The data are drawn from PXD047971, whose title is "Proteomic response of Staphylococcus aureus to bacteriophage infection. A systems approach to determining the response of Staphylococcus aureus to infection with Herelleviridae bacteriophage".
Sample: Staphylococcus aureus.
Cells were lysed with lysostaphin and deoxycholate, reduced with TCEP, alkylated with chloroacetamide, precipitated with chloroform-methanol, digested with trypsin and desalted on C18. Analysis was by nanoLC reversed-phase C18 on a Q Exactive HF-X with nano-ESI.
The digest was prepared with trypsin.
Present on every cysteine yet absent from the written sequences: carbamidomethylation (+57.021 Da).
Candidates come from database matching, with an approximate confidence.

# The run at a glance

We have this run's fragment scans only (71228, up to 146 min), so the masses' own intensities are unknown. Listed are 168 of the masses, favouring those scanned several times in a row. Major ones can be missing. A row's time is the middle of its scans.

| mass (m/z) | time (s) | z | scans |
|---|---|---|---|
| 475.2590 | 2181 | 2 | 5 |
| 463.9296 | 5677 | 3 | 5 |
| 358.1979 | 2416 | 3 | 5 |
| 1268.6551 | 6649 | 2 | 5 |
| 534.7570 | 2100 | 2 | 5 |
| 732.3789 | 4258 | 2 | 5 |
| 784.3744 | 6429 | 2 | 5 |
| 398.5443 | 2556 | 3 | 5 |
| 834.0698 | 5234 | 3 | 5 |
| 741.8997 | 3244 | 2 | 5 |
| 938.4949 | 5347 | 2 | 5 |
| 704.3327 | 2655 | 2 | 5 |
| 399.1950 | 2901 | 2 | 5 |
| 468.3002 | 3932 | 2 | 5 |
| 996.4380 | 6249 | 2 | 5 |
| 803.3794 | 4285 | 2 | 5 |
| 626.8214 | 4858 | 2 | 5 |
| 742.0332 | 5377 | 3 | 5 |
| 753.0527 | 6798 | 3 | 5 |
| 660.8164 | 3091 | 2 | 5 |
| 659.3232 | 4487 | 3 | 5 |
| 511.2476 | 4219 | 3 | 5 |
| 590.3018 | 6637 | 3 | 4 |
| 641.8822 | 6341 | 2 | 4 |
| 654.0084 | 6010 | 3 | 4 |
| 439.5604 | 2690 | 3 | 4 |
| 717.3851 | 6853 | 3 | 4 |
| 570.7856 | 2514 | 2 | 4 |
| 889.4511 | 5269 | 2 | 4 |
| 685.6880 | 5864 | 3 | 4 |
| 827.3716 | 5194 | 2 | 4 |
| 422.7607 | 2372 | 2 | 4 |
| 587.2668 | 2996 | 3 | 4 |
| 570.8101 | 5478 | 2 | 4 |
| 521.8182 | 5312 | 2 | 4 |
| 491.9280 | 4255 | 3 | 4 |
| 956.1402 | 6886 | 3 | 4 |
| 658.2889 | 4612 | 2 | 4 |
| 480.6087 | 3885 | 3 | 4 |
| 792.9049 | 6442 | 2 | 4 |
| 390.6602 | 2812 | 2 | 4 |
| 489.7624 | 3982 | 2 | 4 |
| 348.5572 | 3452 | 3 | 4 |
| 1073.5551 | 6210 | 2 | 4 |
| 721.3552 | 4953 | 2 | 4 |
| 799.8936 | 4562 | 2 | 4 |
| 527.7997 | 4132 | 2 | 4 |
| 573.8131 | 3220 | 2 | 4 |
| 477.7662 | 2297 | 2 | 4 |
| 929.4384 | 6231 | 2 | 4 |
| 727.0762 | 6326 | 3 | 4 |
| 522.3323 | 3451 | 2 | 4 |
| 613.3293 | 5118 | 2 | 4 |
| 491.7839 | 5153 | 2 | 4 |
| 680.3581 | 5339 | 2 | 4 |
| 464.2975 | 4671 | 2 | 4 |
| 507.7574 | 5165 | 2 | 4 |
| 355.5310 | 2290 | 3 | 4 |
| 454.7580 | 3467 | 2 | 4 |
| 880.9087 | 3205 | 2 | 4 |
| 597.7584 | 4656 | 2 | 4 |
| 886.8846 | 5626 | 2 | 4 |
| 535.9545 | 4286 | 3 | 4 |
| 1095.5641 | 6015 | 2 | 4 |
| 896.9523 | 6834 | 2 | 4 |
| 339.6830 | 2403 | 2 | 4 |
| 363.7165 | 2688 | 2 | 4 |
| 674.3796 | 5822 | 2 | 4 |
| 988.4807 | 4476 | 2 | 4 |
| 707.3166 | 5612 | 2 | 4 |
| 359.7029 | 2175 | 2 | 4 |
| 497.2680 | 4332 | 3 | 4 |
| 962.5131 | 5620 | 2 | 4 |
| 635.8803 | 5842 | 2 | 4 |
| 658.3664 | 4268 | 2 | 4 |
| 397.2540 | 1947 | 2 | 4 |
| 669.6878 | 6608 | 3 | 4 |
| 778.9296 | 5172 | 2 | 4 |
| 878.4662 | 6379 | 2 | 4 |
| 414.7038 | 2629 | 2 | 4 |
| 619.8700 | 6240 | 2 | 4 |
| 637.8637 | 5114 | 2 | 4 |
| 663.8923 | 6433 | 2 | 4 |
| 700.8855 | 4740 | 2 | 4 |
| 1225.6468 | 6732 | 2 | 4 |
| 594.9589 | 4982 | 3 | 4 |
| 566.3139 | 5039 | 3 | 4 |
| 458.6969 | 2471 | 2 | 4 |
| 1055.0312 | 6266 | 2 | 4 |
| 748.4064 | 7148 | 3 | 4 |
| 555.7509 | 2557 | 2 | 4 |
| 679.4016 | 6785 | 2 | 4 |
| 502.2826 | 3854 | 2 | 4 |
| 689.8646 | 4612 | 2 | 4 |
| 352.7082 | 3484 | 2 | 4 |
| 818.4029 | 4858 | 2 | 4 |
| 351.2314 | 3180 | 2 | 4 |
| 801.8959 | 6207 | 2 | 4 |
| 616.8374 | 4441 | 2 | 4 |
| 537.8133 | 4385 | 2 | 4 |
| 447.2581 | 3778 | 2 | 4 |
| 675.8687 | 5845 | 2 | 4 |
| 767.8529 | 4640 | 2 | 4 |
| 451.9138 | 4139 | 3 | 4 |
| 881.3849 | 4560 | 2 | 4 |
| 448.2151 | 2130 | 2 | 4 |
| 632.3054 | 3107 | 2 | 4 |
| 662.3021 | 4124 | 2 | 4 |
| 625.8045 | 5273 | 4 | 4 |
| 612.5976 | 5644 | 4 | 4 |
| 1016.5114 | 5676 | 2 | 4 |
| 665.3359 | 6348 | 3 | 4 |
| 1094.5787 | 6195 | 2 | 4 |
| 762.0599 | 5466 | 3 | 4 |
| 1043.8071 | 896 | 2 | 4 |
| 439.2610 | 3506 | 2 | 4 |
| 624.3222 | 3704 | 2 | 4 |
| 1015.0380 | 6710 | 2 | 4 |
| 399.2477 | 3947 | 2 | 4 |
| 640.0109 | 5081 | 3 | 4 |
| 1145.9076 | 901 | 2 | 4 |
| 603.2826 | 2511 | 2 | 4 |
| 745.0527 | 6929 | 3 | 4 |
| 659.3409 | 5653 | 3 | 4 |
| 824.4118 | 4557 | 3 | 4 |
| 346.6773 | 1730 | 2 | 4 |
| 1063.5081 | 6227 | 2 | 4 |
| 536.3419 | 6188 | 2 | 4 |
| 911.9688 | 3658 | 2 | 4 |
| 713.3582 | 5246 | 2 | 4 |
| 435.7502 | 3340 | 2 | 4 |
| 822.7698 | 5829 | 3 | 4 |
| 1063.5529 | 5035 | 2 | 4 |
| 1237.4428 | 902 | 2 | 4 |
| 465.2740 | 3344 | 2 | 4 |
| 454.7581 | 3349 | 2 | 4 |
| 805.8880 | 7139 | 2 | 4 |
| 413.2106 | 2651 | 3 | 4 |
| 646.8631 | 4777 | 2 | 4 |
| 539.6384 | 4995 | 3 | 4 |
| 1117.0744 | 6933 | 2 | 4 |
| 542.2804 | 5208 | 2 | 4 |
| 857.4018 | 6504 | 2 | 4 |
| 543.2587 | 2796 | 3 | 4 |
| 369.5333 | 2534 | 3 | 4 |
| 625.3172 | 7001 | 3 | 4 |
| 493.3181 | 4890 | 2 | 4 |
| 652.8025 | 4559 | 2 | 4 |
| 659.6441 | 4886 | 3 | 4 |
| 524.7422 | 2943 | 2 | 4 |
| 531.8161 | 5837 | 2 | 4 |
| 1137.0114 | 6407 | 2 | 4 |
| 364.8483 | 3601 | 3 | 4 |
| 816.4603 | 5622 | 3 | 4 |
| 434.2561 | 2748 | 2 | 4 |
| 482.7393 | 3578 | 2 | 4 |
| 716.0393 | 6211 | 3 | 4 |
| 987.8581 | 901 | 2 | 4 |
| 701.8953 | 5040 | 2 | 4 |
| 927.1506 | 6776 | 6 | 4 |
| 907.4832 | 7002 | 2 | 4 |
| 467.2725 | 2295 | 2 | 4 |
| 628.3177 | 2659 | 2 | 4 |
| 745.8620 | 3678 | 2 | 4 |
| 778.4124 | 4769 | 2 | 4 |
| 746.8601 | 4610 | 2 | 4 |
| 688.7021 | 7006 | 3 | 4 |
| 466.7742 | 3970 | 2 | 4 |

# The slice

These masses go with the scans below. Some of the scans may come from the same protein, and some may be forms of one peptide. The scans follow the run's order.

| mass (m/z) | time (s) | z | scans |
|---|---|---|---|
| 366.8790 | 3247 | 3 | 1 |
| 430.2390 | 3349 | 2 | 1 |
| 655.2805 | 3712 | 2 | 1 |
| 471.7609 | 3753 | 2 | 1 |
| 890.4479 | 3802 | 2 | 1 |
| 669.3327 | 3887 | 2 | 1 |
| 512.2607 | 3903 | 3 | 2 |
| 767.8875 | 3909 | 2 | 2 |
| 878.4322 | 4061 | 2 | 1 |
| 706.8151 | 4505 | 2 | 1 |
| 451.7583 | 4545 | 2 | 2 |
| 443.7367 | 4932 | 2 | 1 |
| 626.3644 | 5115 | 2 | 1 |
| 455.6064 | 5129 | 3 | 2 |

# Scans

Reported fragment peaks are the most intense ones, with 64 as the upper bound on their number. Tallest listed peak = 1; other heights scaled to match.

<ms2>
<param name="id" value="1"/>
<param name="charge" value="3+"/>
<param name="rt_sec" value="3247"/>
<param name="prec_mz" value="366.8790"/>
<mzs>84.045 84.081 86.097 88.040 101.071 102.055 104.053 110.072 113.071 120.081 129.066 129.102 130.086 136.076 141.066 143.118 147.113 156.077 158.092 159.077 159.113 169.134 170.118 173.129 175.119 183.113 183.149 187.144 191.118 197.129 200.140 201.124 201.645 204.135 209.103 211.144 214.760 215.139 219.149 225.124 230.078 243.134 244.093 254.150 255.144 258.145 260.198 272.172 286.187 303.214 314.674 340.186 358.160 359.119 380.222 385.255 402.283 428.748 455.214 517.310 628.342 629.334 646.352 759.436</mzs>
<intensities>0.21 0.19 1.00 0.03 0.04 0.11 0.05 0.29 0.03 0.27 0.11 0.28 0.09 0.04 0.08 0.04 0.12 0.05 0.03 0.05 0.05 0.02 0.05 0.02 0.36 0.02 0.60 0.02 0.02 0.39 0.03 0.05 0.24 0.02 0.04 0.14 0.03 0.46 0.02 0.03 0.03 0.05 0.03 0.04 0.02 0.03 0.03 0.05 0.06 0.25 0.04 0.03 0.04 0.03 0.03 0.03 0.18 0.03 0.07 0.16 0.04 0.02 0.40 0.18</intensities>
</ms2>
First choice: ELPIEDVKR (0.90)
Identified fragments: 175.119 -> y1; 303.214 -> y2; 402.283 -> y3; 201.645 -> y3(2+); 517.310 -> y4; 646.352 -> y5; 759.436 -> y6; 380.222 -> y6(2+); 428.748 -> y7(2+); 243.134 -> b2; 340.186 -> b3; 158.092 -> y1-17; 286.187 -> y2-17; 385.255 -> y3-17; 628.342 -> y5-18; 314.674 -> y5-18(2+); 225.124 -> b2-18; 102.055 -> a1; 215.139 -> a2; 183.149 -> internal-LP-28; 211.144 -> internal-LP; 358.160 -> internal-IED; 455.214 -> internal-PIED; 84.045 -> E-18 immonium; 84.081 -> K-17 immonium; 86.097 -> L/I immonium; 88.040 -> D immonium

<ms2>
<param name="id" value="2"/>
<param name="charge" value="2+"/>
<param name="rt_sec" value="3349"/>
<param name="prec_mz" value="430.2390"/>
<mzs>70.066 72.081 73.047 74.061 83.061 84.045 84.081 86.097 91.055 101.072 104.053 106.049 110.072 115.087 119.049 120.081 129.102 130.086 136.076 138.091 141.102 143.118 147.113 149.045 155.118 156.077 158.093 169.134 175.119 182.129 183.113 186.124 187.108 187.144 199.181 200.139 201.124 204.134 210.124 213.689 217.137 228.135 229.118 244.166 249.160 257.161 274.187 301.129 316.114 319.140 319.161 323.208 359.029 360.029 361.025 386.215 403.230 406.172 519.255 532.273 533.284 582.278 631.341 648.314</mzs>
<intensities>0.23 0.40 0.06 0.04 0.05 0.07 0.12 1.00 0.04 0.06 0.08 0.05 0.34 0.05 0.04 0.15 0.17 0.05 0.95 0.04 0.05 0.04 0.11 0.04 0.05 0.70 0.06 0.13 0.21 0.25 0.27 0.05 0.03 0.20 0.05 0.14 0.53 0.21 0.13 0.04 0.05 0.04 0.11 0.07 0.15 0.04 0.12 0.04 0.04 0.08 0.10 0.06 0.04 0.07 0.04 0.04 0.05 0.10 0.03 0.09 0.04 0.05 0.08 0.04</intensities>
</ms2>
First choice: unknown

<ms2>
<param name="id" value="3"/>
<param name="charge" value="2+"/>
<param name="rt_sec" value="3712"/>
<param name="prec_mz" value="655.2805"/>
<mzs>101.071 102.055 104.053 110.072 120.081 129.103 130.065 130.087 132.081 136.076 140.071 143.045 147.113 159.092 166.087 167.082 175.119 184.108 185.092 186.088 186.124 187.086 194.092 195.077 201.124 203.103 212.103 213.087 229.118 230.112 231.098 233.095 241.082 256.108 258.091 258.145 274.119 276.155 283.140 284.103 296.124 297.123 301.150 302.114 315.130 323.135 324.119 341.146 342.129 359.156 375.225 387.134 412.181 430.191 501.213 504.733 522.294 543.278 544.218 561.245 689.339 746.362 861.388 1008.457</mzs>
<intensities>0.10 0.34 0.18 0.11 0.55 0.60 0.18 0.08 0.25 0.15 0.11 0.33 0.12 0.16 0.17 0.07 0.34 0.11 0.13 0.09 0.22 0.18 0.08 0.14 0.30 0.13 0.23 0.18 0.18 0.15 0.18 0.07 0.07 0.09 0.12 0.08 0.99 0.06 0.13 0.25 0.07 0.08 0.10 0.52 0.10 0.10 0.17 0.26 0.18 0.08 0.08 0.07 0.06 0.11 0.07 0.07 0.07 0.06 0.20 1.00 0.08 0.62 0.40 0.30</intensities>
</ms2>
First choice: DWFDGKPCER (0.90)
Identified fragments: 175.119 -> y1; 561.245 -> y4; 689.339 -> y5; 746.362 -> y6; 861.388 -> y7; 1008.457 -> y8; 504.733 -> y8(2+); 302.114 -> b2; 544.218 -> y4-17; 284.103 -> b2-18; 274.119 -> a2; 186.124 -> internal-GK; 258.091 -> internal-PC; 301.150 -> internal-DGK; 387.134 -> internal-PCE; 102.055 -> E immonium; 120.081 -> F immonium; 159.092 -> W immonium

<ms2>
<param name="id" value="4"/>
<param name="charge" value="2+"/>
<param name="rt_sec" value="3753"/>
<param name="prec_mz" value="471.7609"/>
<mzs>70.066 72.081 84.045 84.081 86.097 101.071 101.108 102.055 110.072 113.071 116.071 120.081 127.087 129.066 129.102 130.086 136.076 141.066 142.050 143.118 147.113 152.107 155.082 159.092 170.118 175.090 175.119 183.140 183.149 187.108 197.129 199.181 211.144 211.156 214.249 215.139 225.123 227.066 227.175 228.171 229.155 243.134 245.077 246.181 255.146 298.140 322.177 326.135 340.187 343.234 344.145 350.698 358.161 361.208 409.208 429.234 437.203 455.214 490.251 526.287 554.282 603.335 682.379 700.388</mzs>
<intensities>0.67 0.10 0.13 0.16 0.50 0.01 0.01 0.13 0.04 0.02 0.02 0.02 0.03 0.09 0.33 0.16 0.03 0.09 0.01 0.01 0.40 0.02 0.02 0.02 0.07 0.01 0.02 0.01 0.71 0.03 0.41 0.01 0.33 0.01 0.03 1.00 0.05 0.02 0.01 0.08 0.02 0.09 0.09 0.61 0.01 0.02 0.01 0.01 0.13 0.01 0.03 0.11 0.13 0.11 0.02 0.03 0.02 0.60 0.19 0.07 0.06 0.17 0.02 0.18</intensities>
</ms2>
Relative to scan 1, the neutral mass is about 156.11 Da lighter. Recurring here: scan 1's b2 and b3. Shifted by that mass, divided by the ion's charge: that scan's y3 to 246.181 (y2 here), y4 to 361.208 (y3 here), y5 to 490.251 (y4 here), y6 to 603.335 (y5 here), y7(2+) to 350.698 (y6(2+) here).
First choice: ELPIEDVK (0.99)
Identified fragments: 147.113 -> y1; 246.181 -> y2; 361.208 -> y3; 490.251 -> y4; 603.335 -> y5; 700.388 -> y6; 350.698 -> y6(2+); 243.134 -> b2; 340.187 -> b3; 129.102 -> y1-18; 130.086 -> y1-17; 228.171 -> y2-18; 229.155 -> y2-17; 682.379 -> y6-18; 225.123 -> b2-18; 322.177 -> b3-18; 102.055 -> a1; 215.139 -> a2; 183.149 -> internal-LP-28; 211.144 -> internal-LP; 227.066 -> internal-ED-18; 245.077 -> internal-ED; 326.135 -> internal-EDV-18; 344.145 -> internal-EDV; 358.161 -> internal-IED; 455.214 -> internal-PIED; 554.282 -> internal-PIEDV; 70.066 -> P immonium; 72.081 -> V immonium; 84.045 -> E-18 immonium; 84.081 -> K-17 immonium; 86.097 -> L/I immonium; 101.108 -> K immonium

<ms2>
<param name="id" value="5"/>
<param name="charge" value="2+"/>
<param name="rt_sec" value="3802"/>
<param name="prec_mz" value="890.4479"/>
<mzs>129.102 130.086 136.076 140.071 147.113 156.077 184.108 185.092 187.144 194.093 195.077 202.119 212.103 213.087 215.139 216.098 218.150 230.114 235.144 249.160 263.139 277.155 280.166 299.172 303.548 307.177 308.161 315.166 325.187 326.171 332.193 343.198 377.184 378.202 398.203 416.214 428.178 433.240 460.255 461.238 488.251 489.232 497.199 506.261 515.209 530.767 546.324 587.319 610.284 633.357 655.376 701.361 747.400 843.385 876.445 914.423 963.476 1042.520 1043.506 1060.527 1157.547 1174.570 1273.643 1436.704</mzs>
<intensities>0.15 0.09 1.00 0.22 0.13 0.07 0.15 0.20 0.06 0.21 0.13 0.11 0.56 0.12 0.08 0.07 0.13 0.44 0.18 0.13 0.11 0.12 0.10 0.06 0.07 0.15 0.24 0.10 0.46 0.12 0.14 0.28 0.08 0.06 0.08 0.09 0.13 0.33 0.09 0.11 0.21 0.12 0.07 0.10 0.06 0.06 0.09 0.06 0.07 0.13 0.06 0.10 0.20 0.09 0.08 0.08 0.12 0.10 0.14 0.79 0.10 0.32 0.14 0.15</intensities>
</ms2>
First choice: QTIYVNPSENSLTNAK picked at isotope +1 (0.99)
Identified fragments: 147.113 -> y1; 218.150 -> y2; 332.193 -> y3; 433.240 -> y4; 546.324 -> y5; 633.357 -> y6; 747.400 -> y7; 876.445 -> y8; 963.476 -> y9; 1060.527 -> y10; 530.767 -> y10(2+); 1174.570 -> y11; 1273.643 -> y12; 1436.704 -> y13; 230.114 -> b2; 343.198 -> b3; 506.261 -> b4; 129.102 -> y1-18; 130.086 -> y1-17; 315.166 -> y3-17; 416.214 -> y4-17; 1042.520 -> y10-18; 1043.506 -> y10-17; 1157.547 -> y11-17; 212.103 -> b2-18; 213.087 -> b2-17; 325.187 -> b3-18; 326.171 -> b3-17; 488.251 -> b4-18; 489.232 -> b4-17; 587.319 -> b5-18; 701.361 -> b6-18; 202.119 -> a2; 185.092 -> internal-PS; 187.144 -> internal-TI-28; 215.139 -> internal-TI; 216.098 -> internal-TN; 235.144 -> internal-YV-28; 249.160 -> internal-IY-28; 263.139 -> internal-YV; 277.155 -> internal-IY; 377.184 -> internal-YVN; 378.202 -> internal-TIY; 398.203 -> internal-VNPS; 428.178 -> internal-NPSE; 515.209 -> internal-PSENS; 136.076 -> Y immonium

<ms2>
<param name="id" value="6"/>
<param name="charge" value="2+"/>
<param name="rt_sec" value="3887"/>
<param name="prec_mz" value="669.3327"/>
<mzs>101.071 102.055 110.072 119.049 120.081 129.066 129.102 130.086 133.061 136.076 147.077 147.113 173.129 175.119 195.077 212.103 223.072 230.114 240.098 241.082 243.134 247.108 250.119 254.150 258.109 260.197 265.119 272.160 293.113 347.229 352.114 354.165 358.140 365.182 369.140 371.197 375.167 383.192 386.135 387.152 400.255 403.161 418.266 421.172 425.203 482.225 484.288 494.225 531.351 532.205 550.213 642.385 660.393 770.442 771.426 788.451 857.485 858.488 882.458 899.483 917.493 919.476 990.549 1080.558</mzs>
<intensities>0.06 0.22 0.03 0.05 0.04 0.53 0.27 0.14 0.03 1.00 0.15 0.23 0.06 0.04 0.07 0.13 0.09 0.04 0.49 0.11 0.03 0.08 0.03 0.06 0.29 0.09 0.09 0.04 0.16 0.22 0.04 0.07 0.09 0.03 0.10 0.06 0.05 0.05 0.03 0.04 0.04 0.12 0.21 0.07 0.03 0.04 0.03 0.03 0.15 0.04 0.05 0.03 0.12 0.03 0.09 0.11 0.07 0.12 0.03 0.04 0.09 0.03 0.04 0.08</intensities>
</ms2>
First choice: unidentified

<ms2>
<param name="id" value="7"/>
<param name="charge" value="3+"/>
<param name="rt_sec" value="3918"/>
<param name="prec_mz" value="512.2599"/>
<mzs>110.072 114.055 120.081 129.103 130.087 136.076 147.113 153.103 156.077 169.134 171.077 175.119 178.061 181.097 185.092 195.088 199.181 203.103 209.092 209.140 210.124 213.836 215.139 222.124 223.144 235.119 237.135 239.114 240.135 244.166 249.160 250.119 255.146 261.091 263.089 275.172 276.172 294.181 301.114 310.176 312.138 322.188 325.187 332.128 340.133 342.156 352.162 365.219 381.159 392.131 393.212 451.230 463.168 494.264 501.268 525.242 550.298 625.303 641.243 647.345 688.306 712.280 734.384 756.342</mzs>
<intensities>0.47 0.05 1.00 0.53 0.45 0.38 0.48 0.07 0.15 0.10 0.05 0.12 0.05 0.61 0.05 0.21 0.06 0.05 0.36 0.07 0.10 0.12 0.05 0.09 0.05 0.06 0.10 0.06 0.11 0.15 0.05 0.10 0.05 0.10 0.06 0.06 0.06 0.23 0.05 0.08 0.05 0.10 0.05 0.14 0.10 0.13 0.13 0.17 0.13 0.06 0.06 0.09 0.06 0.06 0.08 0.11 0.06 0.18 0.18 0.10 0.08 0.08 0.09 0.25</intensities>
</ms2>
First choice: HTTGQYLSPVEFR (0.99)
Identified fragments: 175.119 -> y1; 322.188 -> y2; 451.230 -> y3; 550.298 -> y4; 734.384 -> y6; 239.114 -> b2; 525.242 -> b5; 688.306 -> b6; 110.072 -> H immonium; 120.081 -> F immonium; 136.076 -> Y immonium

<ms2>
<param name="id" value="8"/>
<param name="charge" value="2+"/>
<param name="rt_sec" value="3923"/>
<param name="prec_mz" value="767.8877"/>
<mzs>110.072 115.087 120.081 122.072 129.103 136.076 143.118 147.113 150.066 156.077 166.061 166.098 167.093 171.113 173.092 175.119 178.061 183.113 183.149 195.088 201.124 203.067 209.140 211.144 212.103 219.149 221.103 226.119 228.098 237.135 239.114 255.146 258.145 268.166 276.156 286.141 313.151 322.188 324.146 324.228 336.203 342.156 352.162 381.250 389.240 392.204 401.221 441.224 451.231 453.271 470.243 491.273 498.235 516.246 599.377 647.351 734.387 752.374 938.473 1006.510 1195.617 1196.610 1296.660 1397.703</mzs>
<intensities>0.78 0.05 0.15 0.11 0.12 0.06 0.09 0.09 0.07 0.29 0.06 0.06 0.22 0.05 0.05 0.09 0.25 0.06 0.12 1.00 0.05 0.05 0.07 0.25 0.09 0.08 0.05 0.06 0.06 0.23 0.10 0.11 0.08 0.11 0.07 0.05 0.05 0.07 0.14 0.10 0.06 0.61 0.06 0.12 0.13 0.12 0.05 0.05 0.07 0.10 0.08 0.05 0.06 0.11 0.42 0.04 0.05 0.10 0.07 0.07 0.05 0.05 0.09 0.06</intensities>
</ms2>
The same neutral mass as scan 7, in a different charge state and at about the same time. Recurring here: scan 7's b2, y1, y2, y3 and y6.
First choice: HTTGQYLSPVEFR (0.99)
Identified fragments: 175.119 -> y1; 322.188 -> y2; 451.231 -> y3; 647.351 -> y5; 734.387 -> y6; 1195.617 -> y10; 1296.660 -> y11; 1397.703 -> y12; 239.114 -> b2; 221.103 -> b2-18; 110.072 -> H immonium; 120.081 -> F immonium; 136.076 -> Y immonium

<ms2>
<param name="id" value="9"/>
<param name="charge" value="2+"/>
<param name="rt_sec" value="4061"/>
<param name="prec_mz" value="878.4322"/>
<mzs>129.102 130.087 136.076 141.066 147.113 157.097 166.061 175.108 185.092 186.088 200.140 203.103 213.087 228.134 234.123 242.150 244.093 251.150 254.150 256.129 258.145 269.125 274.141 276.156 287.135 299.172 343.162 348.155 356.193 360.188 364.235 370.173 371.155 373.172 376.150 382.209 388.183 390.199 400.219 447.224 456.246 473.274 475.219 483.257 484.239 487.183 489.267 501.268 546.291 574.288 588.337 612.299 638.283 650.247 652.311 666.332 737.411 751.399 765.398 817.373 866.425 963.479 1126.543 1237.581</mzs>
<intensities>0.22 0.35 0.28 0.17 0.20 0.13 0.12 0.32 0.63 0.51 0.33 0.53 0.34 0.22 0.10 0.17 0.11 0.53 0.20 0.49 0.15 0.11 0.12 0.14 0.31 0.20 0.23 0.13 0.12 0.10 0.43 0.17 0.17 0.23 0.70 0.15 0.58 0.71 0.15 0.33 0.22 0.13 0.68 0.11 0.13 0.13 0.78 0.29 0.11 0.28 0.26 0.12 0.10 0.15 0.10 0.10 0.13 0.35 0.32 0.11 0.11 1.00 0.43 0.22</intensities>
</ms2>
First choice: TTANIQYPDYVVNEK picked at isotope +1 (0.99)
Identified fragments: 147.113 -> y1; 276.156 -> y2; 390.199 -> y3; 489.267 -> y4; 588.337 -> y5; 751.399 -> y6; 866.425 -> y7; 963.479 -> y8; 1126.543 -> y9; 203.103 -> b2; 274.141 -> b3; 388.183 -> b4; 501.268 -> b5; 129.102 -> y1-18; 130.087 -> y1-17; 258.145 -> y2-18; 373.172 -> y3-17; 1237.581 -> y10-17; 185.092 -> b2-18; 256.129 -> b3-18; 370.173 -> b4-18; 371.155 -> b4-17; 483.257 -> b5-18; 484.239 -> b5-17; 612.299 -> b6-17; 175.108 -> a2; 360.188 -> a4; 473.274 -> a5; 186.088 -> internal-AN; 200.140 -> internal-NI-28; 213.087 -> internal-PD; 228.134 -> internal-NI; 242.150 -> internal-IQ; 244.093 -> internal-NE; 269.125 -> internal-TAN-18; 287.135 -> internal-TAN; 299.172 -> internal-ANI; 343.162 -> internal-VNE; 356.193 -> internal-NIQ; 376.150 -> internal-YPD; 400.219 -> internal-TANI; 475.219 -> internal-PDYV; 574.288 -> internal-PDYVV; 136.076 -> Y immonium

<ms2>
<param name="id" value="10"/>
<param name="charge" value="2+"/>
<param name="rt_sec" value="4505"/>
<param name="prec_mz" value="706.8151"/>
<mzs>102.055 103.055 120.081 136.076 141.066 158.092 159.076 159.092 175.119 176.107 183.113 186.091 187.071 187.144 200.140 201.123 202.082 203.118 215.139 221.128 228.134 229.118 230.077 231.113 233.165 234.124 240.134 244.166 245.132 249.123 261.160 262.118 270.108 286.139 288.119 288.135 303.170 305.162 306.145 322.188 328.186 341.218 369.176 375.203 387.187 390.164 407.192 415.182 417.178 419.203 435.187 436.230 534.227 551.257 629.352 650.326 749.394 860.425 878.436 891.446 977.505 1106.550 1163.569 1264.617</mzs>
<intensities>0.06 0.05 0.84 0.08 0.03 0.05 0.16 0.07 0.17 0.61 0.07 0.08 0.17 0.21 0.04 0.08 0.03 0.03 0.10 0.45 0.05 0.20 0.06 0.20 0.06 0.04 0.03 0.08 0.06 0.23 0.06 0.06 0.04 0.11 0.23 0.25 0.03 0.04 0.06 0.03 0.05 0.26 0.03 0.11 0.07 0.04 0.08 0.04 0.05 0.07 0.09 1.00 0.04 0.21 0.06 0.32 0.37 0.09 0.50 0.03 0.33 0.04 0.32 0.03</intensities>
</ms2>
First choice: NDYEFDLGHFR (0.90)
Identified fragments: 175.119 -> y1; 322.188 -> y2; 629.352 -> y5; 891.446 -> y7; 230.077 -> b2; 158.092 -> y1-17; 305.162 -> y2-17; 202.082 -> a2; 102.055 -> E immonium; 120.081 -> F immonium; 136.076 -> Y immonium
Looks chimeric with: FTGEVEVVDGGFR (2+), giving 249.123 -> b2; 306.145 -> b3; 435.187 -> b4; 436.230 -> y4; 551.257 -> y5; 650.326 -> y6; 749.394 -> y7; 878.436 -> y8; 977.505 -> y9; 1106.550 -> y10; 1163.569 -> y11; 1264.617 -> y12

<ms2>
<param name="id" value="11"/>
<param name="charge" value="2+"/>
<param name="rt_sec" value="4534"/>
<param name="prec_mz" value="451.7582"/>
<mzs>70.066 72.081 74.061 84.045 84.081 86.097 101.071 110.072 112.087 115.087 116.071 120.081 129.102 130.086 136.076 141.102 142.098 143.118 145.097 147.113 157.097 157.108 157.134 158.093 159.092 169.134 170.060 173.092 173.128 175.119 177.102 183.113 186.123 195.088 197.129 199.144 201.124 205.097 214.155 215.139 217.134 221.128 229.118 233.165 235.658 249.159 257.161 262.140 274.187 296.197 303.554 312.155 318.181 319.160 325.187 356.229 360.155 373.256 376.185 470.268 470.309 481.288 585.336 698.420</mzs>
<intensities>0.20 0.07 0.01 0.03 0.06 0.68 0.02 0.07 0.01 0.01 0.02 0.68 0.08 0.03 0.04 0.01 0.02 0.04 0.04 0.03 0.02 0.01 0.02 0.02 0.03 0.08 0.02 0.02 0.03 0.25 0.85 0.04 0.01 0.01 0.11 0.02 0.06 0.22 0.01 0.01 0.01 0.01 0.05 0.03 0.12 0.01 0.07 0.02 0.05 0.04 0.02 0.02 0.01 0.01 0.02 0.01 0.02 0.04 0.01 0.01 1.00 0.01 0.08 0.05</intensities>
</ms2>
First choice: GFLDPVVR (0.99)
Identified fragments: 175.119 -> y1; 274.187 -> y2; 373.256 -> y3; 470.309 -> y4; 235.658 -> y4(2+); 585.336 -> y5; 698.420 -> y6; 205.097 -> b2; 318.181 -> b3; 157.108 -> y1-18; 158.093 -> y1-17; 257.161 -> y2-17; 356.229 -> y3-17; 177.102 -> a2; 169.134 -> internal-PV-28; 197.129 -> internal-PV; 199.144 -> internal-VV; 201.124 -> internal-LD-28; 229.118 -> internal-LD; 296.197 -> internal-PVV; 312.155 -> internal-DPV; 376.185 -> internal-FLD; 70.066 -> P immonium; 72.081 -> V immonium; 86.097 -> L/I immonium; 112.087 -> R-17 immonium; 120.081 -> F immonium

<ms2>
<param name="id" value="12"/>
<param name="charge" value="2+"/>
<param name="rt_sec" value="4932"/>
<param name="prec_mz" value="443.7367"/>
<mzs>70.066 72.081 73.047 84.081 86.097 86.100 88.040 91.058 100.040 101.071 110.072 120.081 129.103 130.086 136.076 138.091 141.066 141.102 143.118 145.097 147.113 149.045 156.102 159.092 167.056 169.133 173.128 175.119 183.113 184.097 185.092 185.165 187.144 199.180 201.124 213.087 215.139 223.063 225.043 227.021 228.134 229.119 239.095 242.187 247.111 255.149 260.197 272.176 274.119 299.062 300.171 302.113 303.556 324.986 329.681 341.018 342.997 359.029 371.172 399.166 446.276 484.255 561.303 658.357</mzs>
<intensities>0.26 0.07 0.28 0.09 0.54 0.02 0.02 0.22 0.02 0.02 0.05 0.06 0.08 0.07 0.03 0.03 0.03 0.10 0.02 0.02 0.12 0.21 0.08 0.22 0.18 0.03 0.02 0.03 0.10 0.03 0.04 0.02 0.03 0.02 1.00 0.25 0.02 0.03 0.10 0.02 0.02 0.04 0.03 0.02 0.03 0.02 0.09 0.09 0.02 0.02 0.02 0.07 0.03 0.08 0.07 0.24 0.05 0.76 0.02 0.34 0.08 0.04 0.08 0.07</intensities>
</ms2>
First choice: DLPDWIK (0.98)
Identified fragments: 147.113 -> y1; 260.197 -> y2; 446.276 -> y3; 561.303 -> y4; 658.357 -> y5; 329.681 -> y5(2+); 229.119 -> b2; 129.103 -> y1-18; 130.086 -> y1-17; 242.187 -> y2-18; 88.040 -> a1; 201.124 -> a2; 399.166 -> internal-PDW; 70.066 -> P immonium; 84.081 -> K-17 immonium; 86.097 -> L/I immonium; 159.092 -> W immonium

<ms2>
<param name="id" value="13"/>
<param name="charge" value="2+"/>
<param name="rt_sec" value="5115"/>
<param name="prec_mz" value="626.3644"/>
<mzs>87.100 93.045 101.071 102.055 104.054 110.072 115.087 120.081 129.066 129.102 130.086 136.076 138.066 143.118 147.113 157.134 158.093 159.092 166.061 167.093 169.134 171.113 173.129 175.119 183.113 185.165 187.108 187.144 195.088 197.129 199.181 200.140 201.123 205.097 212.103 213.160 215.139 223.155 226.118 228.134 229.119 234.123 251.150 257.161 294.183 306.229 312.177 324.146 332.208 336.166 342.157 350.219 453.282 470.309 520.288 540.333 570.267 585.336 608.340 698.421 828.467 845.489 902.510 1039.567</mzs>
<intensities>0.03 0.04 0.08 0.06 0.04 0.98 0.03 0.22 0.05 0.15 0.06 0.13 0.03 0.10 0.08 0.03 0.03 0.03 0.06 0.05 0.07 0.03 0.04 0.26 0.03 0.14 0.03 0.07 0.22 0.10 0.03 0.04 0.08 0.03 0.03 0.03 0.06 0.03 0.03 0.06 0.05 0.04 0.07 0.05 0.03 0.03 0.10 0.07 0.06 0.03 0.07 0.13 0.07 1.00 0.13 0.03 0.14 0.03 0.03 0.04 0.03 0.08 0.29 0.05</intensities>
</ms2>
Against scan 11, the neutral mass is about 349.21 Da heavier. Recurring here: scan 11's y1, y4, y5 and y6.
First choice: VIHGFLDPVVR (0.99)
Identified fragments: 175.119 -> y1; 470.309 -> y4; 585.336 -> y5; 698.421 -> y6; 845.489 -> y7; 902.510 -> y8; 1039.567 -> y9; 520.288 -> y9(2+); 213.160 -> b2; 350.219 -> b3; 158.093 -> y1-17; 257.161 -> y2-17; 453.282 -> y4-17; 828.467 -> y7-17; 332.208 -> b3-18; 185.165 -> a2; 167.093 -> internal-HG-28; 169.134 -> internal-PV-28; 195.088 -> internal-HG; 197.129 -> internal-PV; 201.123 -> internal-LD-28; 205.097 -> internal-GF; 223.155 -> internal-IH-28; 229.119 -> internal-LD; 251.150 -> internal-IH; 342.157 -> internal-HGF; 110.072 -> H immonium; 120.081 -> F immonium

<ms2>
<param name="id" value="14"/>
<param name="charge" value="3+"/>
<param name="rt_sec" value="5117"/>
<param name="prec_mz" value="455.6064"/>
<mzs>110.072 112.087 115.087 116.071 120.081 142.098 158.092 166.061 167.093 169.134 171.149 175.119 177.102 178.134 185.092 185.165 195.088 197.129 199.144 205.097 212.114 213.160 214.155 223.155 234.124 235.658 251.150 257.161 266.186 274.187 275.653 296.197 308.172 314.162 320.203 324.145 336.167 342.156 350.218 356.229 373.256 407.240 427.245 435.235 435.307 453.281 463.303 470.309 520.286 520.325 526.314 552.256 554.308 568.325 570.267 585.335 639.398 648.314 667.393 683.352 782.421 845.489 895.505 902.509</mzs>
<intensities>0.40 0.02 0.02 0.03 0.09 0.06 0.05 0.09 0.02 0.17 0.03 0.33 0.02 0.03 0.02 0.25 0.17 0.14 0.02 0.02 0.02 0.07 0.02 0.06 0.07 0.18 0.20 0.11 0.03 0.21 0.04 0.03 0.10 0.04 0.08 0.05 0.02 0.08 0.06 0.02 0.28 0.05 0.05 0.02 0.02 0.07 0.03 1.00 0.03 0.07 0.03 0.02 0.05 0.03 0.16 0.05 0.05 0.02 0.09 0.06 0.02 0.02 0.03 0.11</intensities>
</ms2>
Against scan 13, this peptide measures about 113.08 Da heavier. Recurring here: scan 13's y1, y4, y5, y7, y8 and y9(2+). Moved by the same mass: that scan's b3 to 463.303 (b4 here).
First choice: LVIHGFLDPVVR (0.99)
Identified fragments: 175.119 -> y1; 274.187 -> y2; 373.256 -> y3; 470.309 -> y4; 235.658 -> y4(2+); 585.335 -> y5; 845.489 -> y7; 902.509 -> y8; 520.286 -> y9(2+); 213.160 -> b2; 463.303 -> b4; 520.325 -> b5; 667.393 -> b6; 895.505 -> b8; 158.092 -> y1-17; 257.161 -> y2-17; 356.229 -> y3-17; 453.281 -> y4-17; 185.165 -> a2; 435.307 -> a4; 639.398 -> a6; 167.093 -> internal-HG-28; 169.134 -> internal-PV-28; 171.149 -> internal-VV-28; 177.102 -> internal-GF-28; 195.088 -> internal-HG; 197.129 -> internal-PV; 199.144 -> internal-VV; 205.097 -> internal-GF; 223.155 -> internal-IH-28; 251.150 -> internal-IH; 296.197 -> internal-PVV; 308.172 -> internal-IHG; 342.156 -> internal-HGF; 350.218 -> internal-VIH; 407.240 -> internal-VIHG; 110.072 -> H immonium; 112.087 -> R-17 immonium; 120.081 -> F immonium

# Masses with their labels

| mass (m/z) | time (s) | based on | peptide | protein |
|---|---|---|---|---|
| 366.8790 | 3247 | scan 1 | ELPIEDVKR | sufD |
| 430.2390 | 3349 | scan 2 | unassigned | - |
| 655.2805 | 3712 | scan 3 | DWFDGKPCER | trhO |
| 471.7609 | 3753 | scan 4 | ELPIEDVK | sufD |
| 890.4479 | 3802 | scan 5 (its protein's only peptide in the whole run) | QTIYVNPSENSLTNAK picked at isotope +1 | Serine-aspartate repeat-containing protein D (A0AAU8WVK8) (rests on one peptide) |
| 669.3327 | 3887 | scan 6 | unassigned | - |
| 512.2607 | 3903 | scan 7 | HTTGQYLSPVEFR | trhO |
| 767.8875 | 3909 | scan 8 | HTTGQYLSPVEFR | trhO |
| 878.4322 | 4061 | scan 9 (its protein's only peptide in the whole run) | TTANIQYPDYVVNEK picked at isotope +1 | Serine-aspartate repeat-containing protein D (A0AAU8WVK8) (rests on one peptide) |
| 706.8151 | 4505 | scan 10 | NDYEFDLGHFR | trhO |
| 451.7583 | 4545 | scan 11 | GFLDPVVR | sufD |
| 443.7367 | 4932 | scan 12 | DLPDWIK | trhO |
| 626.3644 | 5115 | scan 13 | VIHGFLDPVVR | sufD |
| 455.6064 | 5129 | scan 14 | LVIHGFLDPVVR | sufD |

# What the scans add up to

- Scans 1, 4, 11, 13 and 14: 5 peptides of Fe-S cluster assembly protein SufD (sufD, A0A6G4IRD7). These scans cover residues 403-423 of its 435 residues.
- Scans 3, 7, 8, 10 and 12: 4 peptides of tRNA uridine(34) hydroxylase (trhO, P67326). These scans cover residues 107-119, 134-144, 156-162 and 245-254 of its 318 residues.
- Scans 5 and 9: 2 peptides of Serine-aspartate repeat-containing protein D (CNH36_03105, A0AAU8WVK8). These scans cover residues 387-401 and 426-441 of its 1315 residues.